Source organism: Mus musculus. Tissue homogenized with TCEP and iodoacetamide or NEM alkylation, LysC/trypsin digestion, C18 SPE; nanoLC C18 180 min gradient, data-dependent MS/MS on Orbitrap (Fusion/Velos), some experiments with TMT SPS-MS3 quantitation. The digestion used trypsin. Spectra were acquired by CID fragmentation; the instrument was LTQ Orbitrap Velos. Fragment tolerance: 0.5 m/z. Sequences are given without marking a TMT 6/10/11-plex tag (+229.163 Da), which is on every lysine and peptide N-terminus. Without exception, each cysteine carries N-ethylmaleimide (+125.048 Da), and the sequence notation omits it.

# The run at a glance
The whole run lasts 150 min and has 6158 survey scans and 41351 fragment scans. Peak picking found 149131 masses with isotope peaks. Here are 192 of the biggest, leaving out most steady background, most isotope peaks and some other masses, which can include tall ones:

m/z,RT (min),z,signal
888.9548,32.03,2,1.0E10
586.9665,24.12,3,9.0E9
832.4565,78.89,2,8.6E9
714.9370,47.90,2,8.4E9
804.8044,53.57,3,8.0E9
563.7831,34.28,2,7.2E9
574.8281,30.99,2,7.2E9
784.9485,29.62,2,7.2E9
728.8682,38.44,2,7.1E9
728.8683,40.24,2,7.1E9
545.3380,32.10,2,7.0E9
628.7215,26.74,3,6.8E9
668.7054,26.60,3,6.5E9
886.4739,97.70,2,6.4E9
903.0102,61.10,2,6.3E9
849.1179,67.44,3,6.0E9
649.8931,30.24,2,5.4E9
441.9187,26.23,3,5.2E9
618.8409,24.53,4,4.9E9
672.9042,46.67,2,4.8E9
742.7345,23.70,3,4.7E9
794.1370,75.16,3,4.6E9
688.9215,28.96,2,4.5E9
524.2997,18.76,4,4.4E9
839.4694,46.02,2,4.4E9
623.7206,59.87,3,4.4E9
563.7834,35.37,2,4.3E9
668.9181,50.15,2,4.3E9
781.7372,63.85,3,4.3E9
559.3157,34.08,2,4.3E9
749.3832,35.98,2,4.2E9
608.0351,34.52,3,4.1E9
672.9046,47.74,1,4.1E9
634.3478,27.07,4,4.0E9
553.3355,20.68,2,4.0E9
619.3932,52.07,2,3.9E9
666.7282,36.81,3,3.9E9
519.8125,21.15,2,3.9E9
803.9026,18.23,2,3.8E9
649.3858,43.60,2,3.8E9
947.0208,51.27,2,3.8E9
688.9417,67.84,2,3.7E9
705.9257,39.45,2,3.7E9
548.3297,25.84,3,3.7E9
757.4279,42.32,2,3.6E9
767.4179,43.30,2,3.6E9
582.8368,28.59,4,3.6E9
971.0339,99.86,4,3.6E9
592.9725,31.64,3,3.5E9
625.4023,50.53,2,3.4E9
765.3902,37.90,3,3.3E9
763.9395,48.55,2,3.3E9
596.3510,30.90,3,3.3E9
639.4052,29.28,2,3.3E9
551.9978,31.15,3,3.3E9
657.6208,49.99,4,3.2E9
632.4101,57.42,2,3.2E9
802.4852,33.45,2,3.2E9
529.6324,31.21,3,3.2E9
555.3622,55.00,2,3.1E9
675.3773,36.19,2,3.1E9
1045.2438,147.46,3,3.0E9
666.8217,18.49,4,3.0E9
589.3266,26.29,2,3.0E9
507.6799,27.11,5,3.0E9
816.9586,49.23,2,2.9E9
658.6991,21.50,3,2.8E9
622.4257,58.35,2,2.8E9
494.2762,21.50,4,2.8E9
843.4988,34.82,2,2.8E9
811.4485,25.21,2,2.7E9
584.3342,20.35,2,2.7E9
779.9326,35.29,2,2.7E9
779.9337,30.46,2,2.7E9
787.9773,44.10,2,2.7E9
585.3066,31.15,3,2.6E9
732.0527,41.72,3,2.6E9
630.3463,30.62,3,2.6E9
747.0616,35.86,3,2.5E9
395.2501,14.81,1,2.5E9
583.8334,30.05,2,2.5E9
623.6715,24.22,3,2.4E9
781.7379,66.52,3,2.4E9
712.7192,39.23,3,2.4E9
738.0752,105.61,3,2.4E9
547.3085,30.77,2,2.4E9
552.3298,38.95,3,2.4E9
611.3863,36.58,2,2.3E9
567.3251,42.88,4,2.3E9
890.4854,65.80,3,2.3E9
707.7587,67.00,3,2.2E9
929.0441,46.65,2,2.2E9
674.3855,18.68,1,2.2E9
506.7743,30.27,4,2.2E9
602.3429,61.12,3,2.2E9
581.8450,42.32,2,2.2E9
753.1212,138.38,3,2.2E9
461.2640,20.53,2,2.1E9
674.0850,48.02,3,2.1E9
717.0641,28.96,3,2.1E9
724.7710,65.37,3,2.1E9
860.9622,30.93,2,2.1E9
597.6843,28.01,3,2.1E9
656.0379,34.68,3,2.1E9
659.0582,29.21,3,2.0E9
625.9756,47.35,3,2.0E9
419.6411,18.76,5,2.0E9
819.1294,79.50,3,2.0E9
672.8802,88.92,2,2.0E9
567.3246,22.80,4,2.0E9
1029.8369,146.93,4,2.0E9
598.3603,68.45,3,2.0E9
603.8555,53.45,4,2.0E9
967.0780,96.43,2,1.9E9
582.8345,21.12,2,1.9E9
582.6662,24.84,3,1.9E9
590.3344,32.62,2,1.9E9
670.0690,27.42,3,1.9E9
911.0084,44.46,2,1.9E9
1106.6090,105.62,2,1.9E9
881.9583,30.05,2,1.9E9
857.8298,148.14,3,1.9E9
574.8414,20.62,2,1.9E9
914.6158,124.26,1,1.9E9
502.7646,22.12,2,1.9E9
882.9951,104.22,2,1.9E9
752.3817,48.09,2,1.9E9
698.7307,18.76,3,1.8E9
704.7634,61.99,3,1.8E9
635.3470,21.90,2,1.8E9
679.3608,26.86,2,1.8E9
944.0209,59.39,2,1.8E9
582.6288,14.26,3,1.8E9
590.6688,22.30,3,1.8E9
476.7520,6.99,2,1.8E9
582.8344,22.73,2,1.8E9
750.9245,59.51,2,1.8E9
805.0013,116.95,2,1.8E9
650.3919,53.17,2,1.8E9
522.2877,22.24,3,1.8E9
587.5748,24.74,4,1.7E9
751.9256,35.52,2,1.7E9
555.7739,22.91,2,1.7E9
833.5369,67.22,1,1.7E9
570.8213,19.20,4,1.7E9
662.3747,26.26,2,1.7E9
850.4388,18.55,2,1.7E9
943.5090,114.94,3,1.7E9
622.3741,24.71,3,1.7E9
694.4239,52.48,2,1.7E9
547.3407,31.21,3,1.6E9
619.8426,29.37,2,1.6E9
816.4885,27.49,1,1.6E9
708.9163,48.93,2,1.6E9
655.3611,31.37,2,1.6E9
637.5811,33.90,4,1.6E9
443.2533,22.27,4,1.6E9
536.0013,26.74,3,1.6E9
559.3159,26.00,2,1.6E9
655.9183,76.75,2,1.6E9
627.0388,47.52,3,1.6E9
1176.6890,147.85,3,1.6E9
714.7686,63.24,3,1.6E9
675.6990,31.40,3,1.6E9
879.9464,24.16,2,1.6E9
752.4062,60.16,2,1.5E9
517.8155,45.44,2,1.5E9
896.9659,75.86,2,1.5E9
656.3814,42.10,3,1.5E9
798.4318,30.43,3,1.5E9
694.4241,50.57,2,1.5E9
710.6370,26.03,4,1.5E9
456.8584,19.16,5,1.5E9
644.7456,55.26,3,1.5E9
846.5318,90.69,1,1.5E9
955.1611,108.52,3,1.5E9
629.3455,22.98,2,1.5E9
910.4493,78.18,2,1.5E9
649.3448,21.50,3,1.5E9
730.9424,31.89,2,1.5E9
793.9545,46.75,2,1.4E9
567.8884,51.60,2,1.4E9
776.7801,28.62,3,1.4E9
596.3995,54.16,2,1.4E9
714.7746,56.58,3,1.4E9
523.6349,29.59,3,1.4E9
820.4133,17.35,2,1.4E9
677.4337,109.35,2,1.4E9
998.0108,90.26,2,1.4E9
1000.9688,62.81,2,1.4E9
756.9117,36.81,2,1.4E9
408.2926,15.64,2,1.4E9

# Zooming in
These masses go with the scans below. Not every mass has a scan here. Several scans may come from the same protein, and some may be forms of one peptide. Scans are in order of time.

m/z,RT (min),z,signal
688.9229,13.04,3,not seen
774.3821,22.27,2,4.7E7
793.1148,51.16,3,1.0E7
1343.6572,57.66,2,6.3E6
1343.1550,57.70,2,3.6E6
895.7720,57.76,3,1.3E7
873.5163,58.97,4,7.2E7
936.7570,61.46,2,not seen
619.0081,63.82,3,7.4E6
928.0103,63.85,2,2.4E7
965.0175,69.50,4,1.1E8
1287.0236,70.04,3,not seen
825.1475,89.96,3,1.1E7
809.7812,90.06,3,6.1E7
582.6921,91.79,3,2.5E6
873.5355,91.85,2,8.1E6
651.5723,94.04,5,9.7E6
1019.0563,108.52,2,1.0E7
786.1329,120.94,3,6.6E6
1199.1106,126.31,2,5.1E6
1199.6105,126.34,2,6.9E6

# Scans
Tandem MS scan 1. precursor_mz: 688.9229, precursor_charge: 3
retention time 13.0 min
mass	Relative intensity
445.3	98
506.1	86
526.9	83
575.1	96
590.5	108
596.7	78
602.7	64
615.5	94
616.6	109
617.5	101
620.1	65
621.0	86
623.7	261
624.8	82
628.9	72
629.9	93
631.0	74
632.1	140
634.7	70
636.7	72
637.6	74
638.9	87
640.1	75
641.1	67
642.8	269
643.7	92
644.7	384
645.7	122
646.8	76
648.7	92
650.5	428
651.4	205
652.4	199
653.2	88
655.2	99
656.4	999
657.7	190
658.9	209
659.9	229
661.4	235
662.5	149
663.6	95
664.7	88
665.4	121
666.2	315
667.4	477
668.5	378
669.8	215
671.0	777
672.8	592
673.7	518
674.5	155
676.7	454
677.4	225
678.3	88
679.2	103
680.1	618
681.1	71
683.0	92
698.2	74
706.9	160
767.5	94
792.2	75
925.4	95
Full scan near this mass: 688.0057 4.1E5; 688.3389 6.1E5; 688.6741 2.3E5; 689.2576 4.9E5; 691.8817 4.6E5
Assignments: no assignments
Best hit: unassigned

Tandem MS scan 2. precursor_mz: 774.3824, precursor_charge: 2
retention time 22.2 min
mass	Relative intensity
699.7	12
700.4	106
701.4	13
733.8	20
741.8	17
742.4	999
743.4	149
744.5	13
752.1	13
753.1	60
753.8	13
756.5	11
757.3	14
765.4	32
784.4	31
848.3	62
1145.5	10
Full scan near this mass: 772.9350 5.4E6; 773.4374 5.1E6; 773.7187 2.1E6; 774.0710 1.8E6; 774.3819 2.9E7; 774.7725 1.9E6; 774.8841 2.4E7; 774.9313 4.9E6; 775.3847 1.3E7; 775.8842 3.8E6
Assignments: 848.3 is y(6) | 700.4 is b(4) | 765.4 is p-18^2+ | 701.4 is b(4) 13C
Best hit: NLQDAM(+15.99)QVCR, 60% / another sequence or form, 40%

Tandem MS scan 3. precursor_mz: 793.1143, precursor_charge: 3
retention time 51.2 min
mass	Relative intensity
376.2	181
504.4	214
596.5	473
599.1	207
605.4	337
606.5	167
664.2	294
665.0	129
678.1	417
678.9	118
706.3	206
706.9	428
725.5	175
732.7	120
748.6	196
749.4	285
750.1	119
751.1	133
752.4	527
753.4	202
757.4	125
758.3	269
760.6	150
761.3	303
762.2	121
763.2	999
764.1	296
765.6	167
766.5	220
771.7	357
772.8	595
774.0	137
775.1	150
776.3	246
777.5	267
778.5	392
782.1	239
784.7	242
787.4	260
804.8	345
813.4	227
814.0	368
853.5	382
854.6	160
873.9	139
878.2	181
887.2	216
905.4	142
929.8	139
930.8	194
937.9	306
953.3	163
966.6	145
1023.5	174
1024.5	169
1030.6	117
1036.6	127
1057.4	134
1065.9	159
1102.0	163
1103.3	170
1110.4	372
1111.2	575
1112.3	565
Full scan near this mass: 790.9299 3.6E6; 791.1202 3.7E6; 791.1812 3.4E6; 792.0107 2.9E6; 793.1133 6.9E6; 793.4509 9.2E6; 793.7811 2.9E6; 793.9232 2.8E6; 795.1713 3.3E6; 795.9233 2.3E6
Assignments: 376.2 is y(1) | 504.4 is y(2) | 605.4 is y(3) | 752.4 is y(4) | 853.5 is y(5) | 966.6 is y(6) | 1023.5 is y(7) | 596.5 is b(5)^2+ | 678.1 is b(6)^2+ | 706.3 is b(7)^2+ | 763.2 is b(8)^2+ | 813.4 is b(9)^2+ | 887.2 is b(10)^2+ | 937.9 is b(11)^2+ | 787.4 is p-18^3+ | 606.5 is y(3) 13C | 753.4 is y(4) 13C | 854.6 is y(5) 13C
Best hit: YKVCNYGLTFTQK, 99%

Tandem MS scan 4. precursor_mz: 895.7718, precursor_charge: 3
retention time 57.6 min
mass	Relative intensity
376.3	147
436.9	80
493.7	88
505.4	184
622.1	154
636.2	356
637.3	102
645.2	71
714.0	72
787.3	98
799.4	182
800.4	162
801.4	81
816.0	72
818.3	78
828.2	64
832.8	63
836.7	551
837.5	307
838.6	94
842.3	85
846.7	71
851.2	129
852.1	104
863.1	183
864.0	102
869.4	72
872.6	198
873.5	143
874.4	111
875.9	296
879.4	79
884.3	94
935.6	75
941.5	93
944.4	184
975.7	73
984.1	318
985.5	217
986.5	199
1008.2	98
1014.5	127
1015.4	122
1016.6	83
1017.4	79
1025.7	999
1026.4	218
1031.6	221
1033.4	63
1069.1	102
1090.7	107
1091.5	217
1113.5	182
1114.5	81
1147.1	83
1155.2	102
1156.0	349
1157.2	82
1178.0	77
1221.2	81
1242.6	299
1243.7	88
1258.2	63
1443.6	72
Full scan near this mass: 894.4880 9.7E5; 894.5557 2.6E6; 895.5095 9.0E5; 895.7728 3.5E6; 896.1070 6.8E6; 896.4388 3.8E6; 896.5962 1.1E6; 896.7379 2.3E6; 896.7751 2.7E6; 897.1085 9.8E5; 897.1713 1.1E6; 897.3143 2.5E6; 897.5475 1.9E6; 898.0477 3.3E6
Assignments: 376.3 is y(1) | 505.4 is y(2) | 636.2 is y(3) | 799.4 is y(4) | 1014.5 is y(6) | 787.3 is y(10)^2+ | 851.2 is y(11)^2+ | 645.2 is b(4) | 872.6 is b(6) | 436.9 is b(6)^2+ | 985.5 is b(7) | 1113.5 is b(8) | 836.7 is b(12)^2+ | 944.4 is b(14)^2+ | 1025.7 is b(15)^2+ | 1156.0 is b(17)^2+ | 622.1 is b(9)^2+ or y(7)^2+ | 1242.6 is y(7) or b(9) | 637.3 is y(3) 13C | 1114.5 is b(8) 13C
Best hit: QEASNLLQESNCSQYMEK, 99%

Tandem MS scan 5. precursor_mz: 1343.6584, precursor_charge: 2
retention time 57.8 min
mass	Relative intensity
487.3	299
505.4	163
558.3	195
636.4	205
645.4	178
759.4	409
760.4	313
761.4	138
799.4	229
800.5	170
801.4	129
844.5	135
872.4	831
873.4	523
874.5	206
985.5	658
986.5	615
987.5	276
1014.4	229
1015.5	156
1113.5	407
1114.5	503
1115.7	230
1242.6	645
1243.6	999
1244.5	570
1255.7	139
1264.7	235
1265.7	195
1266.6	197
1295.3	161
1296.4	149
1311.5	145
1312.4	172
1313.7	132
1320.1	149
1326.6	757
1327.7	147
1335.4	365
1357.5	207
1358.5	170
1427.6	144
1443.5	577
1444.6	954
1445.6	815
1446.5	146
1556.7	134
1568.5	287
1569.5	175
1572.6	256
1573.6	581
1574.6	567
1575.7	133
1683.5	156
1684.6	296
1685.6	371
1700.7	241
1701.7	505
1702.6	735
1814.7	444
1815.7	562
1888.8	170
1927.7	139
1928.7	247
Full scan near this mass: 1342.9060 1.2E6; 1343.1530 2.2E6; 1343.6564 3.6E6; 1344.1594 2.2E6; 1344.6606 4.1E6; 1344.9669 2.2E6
Compared with scan 4, this peptide measures about 1.01 Da heavier. Shared peaks include that scan's b(4), b(6), b(7), b(8), y(2), y(3) and y(4).
Assignments: 505.4 is y(2) | 636.4 is y(3) | 799.4 is y(4) | 1243.6 is y(7) | 1357.5 is y(8) | 1444.6 is y(9) | 1573.6 is y(10) | 1701.7 is y(11) | 1814.7 is y(12) | 1927.7 is y(13) | 487.3 is b(2) | 558.3 is b(3) | 645.4 is b(4) | 759.4 is b(5) | 872.4 is b(6) | 985.5 is b(7) | 1113.5 is b(8) | 1242.6 is b(9) | 1443.5 is b(11) | 1427.6 is y(9)-17 | 1556.7 is y(10)-17 | 1684.6 is y(11)-17 | 873.4 is b(6) 13C | 1244.5 is y(7) 13C | 1358.5 is y(8) 13C | 1445.6 is y(9) 13C | 1574.6 is y(10) 13C | 1685.6 is y(11)-17 13C | 1815.7 is y(12) 13C
Best hit: QEASNLLQESNCSQ(+0.98)YMEK, 65% / QEASNLLQESN(+0.98)CSQYMEK, 20% / another sequence or form, 15%

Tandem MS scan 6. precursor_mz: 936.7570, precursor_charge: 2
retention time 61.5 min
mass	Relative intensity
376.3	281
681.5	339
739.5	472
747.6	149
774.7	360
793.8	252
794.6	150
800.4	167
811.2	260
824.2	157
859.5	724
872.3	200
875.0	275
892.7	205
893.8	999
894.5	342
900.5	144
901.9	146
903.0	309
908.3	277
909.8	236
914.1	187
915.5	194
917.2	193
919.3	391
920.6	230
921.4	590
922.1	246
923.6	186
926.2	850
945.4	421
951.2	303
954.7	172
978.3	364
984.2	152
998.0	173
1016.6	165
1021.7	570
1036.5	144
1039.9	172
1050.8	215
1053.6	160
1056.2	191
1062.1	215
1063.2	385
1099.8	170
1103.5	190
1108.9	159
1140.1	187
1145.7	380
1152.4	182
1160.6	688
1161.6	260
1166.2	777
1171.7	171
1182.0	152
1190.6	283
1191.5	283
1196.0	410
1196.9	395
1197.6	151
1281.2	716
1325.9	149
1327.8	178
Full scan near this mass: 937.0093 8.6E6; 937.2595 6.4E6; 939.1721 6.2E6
Assignments: no assignments
Best hit: unidentified

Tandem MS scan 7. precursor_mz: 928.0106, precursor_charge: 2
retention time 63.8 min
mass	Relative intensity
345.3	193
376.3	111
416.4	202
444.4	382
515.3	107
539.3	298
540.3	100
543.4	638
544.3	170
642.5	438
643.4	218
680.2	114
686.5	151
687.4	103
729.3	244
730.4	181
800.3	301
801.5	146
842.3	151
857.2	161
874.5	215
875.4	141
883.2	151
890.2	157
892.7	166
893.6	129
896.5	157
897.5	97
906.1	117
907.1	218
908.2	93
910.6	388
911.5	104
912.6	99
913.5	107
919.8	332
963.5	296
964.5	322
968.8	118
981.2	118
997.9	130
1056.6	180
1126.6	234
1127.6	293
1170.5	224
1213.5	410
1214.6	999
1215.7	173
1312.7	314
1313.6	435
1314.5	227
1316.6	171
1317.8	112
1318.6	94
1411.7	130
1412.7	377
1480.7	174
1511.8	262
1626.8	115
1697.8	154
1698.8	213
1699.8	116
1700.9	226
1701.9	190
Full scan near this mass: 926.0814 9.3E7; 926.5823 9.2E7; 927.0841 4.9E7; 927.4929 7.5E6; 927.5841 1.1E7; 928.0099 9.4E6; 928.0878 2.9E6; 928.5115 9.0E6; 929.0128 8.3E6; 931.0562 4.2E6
Assignments: 376.3 is y(1) | 539.3 is y(2) | 686.5 is y(3) | 800.3 is y(4) | 963.5 is y(5) | 1126.6 is y(6) | 1213.5 is y(7) | 1312.7 is y(8) | 1411.7 is y(9) | 345.3 is b(1) | 444.4 is b(2) | 543.4 is b(3) | 642.5 is b(4) | 729.3 is b(5) | 892.7 is b(6) | 1316.6 is b(9) | 874.5 is b(6)-18 | 416.4 is a(2) | 515.3 is a(3) | 540.3 is y(2) 13C | 544.3 is b(3) 13C | 643.4 is b(4) 13C | 801.5 is y(4) 13C | 875.4 is b(6)-18 13C | 1317.8 is b(9) 13C
Best hit: DVVVSYYNFYK, 99%

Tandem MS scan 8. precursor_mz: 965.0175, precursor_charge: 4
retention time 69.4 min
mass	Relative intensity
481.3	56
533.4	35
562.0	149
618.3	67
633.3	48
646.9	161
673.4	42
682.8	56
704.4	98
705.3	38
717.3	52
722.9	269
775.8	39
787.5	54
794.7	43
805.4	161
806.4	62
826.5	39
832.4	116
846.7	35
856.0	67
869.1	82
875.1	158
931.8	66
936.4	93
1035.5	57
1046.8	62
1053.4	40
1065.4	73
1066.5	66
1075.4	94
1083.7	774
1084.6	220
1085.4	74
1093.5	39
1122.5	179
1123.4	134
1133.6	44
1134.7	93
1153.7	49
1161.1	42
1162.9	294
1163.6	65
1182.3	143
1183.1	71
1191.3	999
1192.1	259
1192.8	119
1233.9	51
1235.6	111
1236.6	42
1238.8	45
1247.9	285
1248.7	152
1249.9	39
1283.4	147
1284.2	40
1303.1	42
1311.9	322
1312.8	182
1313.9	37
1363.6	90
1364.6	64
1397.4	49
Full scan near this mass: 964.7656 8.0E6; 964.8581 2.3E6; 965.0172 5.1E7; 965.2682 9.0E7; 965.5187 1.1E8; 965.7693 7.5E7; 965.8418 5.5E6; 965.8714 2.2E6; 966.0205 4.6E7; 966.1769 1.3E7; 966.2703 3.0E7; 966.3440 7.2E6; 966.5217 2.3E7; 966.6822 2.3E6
Assignments: 481.3 is y(6)^2+ | 1083.7 is y(18)^2+ | 722.9 is y(18)^3+ | 1162.9 is y(20)^2+ | 1191.3 is y(21)^2+ | 1247.9 is y(22)^2+ | 832.4 is y(22)^3+ | 1283.4 is y(23)^2+ | 1311.9 is y(24)^2+ | 875.1 is y(24)^3+ | 633.3 is b(4) | 704.4 is b(5) | 805.4 is b(6) | 936.4 is b(7) | 1065.4 is b(8) | 1122.5 is b(9) | 1235.6 is b(10) | 646.9 is b(11)^2+ | 1363.6 is b(12) | 1182.3 is y(21)-18^2+ | 787.5 is b(6)-18 | 705.3 is b(5) 13C | 806.4 is b(6) 13C | 1123.4 is b(9) 13C | 1236.6 is b(10) 13C | 1364.6 is b(12) 13C
Best hit: FGQAATMEGIGAIGGTPPAFNRPAPGAEFAPNKR, 99%

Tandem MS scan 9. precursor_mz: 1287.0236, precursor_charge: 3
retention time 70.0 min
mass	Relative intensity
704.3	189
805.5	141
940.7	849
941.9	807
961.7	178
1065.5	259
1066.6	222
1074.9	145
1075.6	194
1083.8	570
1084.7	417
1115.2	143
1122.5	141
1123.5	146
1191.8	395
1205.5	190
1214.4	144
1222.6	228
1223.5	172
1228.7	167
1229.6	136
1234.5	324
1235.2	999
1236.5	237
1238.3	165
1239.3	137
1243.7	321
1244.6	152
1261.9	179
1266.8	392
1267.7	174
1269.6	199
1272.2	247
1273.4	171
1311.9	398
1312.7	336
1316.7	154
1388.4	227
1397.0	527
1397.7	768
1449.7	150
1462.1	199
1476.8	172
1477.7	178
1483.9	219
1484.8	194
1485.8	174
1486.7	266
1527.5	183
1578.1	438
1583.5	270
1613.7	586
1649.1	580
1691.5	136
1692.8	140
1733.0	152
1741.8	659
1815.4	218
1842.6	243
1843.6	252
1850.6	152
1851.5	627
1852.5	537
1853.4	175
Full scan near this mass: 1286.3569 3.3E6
Assignments: 961.7 is y(6) | 1483.9 is y(12) | 1083.8 is y(18)^2+ | 1191.8 is y(21)^2+ | 1397.7 is y(26)^2+ | 1462.1 is y(27)^2+ | 1527.5 is y(28)^2+ | 1578.1 is y(29)^2+ | 1613.7 is y(30)^2+ | 1649.1 is y(31)^2+ | 1741.8 is y(33)^2+ | 704.3 is b(5) | 805.5 is b(6) | 1065.5 is b(8) | 1122.5 is b(9) | 1476.8 is b(13) | 1236.5 is b(23)^2+ | 1272.2 is b(24)^2+ | 1449.7 is b(28)^2+ | 1842.6 is b(33)^2+ | 1388.4 is y(26)-18^2+ | 1311.9 is b(25)-18^2+ or y(24)^2+ | 1066.6 is b(8) 13C | 1477.7 is b(13) 13C | 1484.8 is y(12) 13C
Best hit: FGQAATMEGIGAIGGTPPAFN(+0.98)RPAPGAEFAPNKR selected as M+1, 45% / FGQAATMEGIGAIGGTPPAFNRPAPGAEFAPNKR selected as M+2, 30% / FGQAATMEGIGAIGGTPPAFNRPAPGAEFAPN(+0.98)KR selected as M+1, 10% / another sequence or form, 15%
The extra dalton could be deamidation or an isotope peak.

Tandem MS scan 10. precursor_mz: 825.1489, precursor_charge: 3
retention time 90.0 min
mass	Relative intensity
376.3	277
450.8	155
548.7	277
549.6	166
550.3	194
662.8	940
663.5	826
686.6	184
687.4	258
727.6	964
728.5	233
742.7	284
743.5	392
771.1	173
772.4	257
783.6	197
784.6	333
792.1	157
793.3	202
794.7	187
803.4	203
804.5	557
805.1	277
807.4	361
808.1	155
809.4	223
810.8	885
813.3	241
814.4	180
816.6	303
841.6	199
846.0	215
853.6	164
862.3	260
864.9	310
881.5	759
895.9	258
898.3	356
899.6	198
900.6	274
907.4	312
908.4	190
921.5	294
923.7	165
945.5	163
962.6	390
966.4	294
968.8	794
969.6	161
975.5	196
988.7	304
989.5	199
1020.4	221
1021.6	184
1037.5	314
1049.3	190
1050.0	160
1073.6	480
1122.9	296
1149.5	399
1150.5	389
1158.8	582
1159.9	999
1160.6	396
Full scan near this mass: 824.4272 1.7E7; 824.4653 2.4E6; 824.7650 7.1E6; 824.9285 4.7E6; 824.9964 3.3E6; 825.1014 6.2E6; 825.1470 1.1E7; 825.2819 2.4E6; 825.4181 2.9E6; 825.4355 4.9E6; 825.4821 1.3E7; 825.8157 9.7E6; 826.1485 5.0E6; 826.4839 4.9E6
Assignments: 376.3 is y(1) | 550.3 is y(3) | 907.4 is y(5) | 1020.4 is y(6) | 1149.5 is y(7) | 966.4 is y(12)^2+ | 900.6 is b(4) | 450.8 is b(4)^2+ | 662.8 is b(8)^2+ | 727.6 is b(9)^2+ | 898.3 is b(11)^2+ | 962.6 is b(12)^2+ | 1050.0 is b(14)^2+ | 908.4 is y(5) 13C
Best hit: VTLKPVLDEICESSK, 99%

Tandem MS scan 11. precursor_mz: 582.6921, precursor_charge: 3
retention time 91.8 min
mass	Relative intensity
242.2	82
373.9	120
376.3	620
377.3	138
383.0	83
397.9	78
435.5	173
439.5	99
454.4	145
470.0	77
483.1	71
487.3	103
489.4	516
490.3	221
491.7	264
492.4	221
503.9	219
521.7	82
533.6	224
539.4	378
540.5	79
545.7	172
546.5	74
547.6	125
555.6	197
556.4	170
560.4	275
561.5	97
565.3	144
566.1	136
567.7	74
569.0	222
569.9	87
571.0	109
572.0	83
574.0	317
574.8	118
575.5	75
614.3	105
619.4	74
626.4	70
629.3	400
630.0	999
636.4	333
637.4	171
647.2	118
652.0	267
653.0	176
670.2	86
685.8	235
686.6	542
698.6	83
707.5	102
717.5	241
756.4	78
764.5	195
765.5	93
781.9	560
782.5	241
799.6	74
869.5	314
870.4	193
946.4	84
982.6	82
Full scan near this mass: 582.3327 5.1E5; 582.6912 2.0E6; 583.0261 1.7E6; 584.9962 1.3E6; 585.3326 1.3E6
Assignments: 376.3 is y(1) | 489.4 is y(2) | 636.4 is y(3) | 764.5 is y(4) | 439.5 is y(5)^2+ | 487.3 is b(3) | 756.4 is b(6) | 869.5 is b(7) | 435.5 is b(7)^2+ | 982.6 is b(8) | 491.7 is b(8)^2+ | 629.3 is b(10)^2+ | 685.8 is b(11)^2+ | 619.4 is y(3)-17 | 377.3 is y(1) 13C | 490.3 is y(2) 13C | 637.4 is y(3) 13C | 765.5 is y(4) 13C | 870.4 is b(7) 13C
Best hit: TGVPDGIIQFIK, 99%

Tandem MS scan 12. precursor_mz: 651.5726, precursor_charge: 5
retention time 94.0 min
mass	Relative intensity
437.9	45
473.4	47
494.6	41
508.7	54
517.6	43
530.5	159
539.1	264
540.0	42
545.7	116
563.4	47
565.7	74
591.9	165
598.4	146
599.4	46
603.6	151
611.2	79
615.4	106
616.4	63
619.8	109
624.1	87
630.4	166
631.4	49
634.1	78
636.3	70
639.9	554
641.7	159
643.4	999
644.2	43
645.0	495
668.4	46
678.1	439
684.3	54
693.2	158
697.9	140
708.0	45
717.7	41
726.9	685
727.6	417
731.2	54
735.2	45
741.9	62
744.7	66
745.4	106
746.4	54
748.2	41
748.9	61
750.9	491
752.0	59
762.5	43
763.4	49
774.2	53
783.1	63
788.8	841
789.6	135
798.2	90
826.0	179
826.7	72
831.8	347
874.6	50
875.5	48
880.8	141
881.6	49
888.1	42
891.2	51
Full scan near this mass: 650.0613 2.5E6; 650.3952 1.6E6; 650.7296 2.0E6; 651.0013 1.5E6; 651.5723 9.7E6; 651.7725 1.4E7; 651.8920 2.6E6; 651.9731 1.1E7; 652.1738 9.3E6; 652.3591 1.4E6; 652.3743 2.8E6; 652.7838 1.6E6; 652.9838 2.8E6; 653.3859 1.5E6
Assignments: no assignments
Best hit: not identified

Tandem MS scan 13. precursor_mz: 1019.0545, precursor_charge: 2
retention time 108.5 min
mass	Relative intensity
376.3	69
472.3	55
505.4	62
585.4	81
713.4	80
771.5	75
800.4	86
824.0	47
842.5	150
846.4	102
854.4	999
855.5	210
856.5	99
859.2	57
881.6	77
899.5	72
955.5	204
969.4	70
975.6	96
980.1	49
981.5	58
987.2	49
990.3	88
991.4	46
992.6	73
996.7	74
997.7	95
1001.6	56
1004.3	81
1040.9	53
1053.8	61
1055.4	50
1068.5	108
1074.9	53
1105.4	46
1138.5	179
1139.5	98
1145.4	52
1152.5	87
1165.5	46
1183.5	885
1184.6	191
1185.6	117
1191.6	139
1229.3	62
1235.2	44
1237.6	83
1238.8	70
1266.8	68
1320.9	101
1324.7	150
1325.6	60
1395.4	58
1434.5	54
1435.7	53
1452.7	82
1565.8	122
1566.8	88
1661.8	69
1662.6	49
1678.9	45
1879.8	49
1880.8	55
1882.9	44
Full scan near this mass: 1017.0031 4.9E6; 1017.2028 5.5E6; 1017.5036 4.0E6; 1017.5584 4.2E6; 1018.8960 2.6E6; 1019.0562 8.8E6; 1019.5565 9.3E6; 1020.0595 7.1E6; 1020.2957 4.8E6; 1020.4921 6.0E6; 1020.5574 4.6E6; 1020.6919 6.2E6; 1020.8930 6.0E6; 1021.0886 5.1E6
Assignments: 376.3 is y(1) | 505.4 is y(2) | 846.4 is y(4) | 975.6 is y(5) | 1138.5 is y(6) | 1237.6 is y(7) | 1324.7 is y(8) | 1452.7 is y(9) | 1565.8 is y(10) | 1678.9 is y(11) | 472.3 is b(2) | 585.4 is b(3) | 713.4 is b(4) | 800.4 is b(5) | 899.5 is b(6) | 1191.6 is b(8) | 881.6 is b(6)-18 | 1139.5 is y(6) 13C | 1238.8 is y(7) 13C | 1325.6 is y(8) 13C | 1566.8 is y(10) 13C
Best hit: EILQSVYECIEK, 99%

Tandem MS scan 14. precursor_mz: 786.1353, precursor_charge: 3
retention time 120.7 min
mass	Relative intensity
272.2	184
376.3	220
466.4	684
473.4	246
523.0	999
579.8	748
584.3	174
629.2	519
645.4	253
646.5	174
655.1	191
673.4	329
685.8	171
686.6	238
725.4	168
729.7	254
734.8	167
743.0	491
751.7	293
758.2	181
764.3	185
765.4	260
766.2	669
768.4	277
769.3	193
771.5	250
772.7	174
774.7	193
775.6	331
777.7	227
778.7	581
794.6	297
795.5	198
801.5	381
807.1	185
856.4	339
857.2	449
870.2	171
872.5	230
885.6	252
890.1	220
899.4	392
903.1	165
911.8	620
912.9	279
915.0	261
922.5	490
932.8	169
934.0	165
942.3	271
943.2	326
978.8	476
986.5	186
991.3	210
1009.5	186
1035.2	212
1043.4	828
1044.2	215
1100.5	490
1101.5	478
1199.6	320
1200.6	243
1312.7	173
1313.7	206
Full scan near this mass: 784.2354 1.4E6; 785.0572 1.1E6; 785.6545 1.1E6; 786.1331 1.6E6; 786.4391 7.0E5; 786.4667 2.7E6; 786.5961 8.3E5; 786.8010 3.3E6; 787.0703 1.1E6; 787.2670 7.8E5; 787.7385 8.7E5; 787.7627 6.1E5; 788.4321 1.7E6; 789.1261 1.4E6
Assignments: 272.2 is y(2) | 645.4 is y(5) | 801.5 is y(7) | 872.5 is y(8) | 986.5 is y(9) | 1100.5 is y(10) | 1199.6 is y(11) | 1312.7 is y(12) | 584.3 is b(4) | 794.6 is b(6) | 466.4 is b(7)^2+ | 523.0 is b(8)^2+ | 579.8 is b(9)^2+ | 629.2 is b(10)^2+ | 743.0 is b(12)^2+ | 778.7 is b(13)^2+ | 807.1 is b(14)^2+ | 856.4 is b(15)^2+ | 978.8 is b(17)^2+ | 1043.4 is b(18)^2+ | 795.5 is b(6) 13C | 1200.6 is y(11) 13C
Best hit: ALGLPLHLLVNNAGVMLEPR, 99%

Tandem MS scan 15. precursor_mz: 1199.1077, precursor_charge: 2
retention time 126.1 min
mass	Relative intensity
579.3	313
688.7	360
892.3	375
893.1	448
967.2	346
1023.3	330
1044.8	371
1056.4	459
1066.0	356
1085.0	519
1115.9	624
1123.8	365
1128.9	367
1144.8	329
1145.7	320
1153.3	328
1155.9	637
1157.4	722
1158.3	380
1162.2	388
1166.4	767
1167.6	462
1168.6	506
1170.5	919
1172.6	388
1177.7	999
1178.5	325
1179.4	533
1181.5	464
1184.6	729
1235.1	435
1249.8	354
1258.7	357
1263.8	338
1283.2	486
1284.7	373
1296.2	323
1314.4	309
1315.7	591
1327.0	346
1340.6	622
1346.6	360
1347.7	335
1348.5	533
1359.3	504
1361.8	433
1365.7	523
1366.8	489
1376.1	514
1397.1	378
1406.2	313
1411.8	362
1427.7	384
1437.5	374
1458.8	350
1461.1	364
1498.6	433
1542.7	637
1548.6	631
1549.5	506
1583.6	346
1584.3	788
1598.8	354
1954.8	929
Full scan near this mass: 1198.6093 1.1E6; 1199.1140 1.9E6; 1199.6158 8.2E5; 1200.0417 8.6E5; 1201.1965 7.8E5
Assignments: 1542.7 is y(13) | 579.3 is b(3)
Best hit: FSDIYALCVAYPEPLGER, 30% / QRLGDEEIGM(+15.99)RHFAAHER, 10% / another sequence or form, 60%
More than one sequence is compatible with the scan.

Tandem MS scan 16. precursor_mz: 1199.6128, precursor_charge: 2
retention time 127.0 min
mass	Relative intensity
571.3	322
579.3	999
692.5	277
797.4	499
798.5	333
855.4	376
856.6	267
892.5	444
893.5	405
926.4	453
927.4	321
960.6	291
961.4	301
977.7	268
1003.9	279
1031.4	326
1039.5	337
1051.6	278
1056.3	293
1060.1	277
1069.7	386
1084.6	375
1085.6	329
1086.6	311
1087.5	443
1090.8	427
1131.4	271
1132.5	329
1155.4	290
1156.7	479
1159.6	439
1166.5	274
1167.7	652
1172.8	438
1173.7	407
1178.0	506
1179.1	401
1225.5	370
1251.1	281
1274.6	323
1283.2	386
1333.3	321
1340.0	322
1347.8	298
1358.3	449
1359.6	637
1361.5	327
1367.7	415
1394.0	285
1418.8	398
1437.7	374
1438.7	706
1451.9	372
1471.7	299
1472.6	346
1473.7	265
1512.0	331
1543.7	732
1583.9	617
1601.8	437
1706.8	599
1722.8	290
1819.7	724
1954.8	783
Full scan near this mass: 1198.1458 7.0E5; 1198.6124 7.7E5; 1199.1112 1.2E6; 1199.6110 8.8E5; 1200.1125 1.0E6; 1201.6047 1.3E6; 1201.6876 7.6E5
Assignments: 571.3 is y(5) | 797.4 is y(7) | 960.6 is y(8) | 1031.4 is y(9) | 1471.7 is y(12) | 579.3 is b(3) | 692.5 is b(4) | 855.4 is b(5) | 926.4 is b(6) | 1039.5 is b(7) | 1437.7 is b(10) | 798.5 is y(7) 13C | 856.6 is b(5) 13C | 927.4 is b(6) 13C
Best hit: FSDIYALCVAYPEPLGER selected as M+1, 90%

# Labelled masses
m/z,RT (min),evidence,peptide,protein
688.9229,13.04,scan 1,unknown,-
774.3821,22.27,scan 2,NLQDAM(+15.99)QVCR (uncertain),"Cct3, if the peptide is right"
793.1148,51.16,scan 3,YKVCNYGLTFTQK,Vdac3
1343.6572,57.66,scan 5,QEASNLLQESNCSQ(+0.98)YMEK (uncertain),Cul2
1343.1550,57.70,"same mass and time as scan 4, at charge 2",QEASNLLQESNCSQYMEK,Cul2
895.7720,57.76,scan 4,QEASNLLQESNCSQYMEK,Cul2
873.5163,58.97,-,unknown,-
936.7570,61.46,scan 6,unknown,-
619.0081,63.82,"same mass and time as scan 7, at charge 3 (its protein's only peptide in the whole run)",DVVVSYYNFYK,Sult1a1 (rests on one peptide)
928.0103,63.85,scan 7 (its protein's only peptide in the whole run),DVVVSYYNFYK,Sult1a1 (rests on one peptide)
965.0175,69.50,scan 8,FGQAATMEGIGAIGGTPPAFNRPAPGAEFAPNKR,Nono
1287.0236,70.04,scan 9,FGQAATMEGIGAIGGTPPAFN(+0.98)RPAPGAEFAPNKR selected as M+1 (uncertain),Nono
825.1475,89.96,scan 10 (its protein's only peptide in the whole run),VTLKPVLDEICESSK,Rasa2 (rests on one peptide)
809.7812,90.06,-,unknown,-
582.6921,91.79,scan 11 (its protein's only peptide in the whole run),TGVPDGIIQFIK,Ercc3 (rests on one peptide)
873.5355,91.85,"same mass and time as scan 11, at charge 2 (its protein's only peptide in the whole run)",TGVPDGIIQFIK,Ercc3 (rests on one peptide)
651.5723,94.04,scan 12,unknown,-
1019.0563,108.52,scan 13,EILQSVYECIEK,Gk
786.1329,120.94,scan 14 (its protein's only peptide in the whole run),ALGLPLHLLVNNAGVMLEPR,Dhrsx (rests on one peptide)
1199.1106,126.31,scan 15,FSDIYALCVAYPEPLGER (only a guess),"Cul2, if the peptide is right"
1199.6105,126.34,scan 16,FSDIYALCVAYPEPLGER selected as M+1,Cul2

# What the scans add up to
- Scans 4, 5 and 16: 2 peptides of Cullin-2 (Cul2, Q9D4H8). These scans cover residues 39-56 and 221-238 of its 745 residues. Scan 15 may belong here too.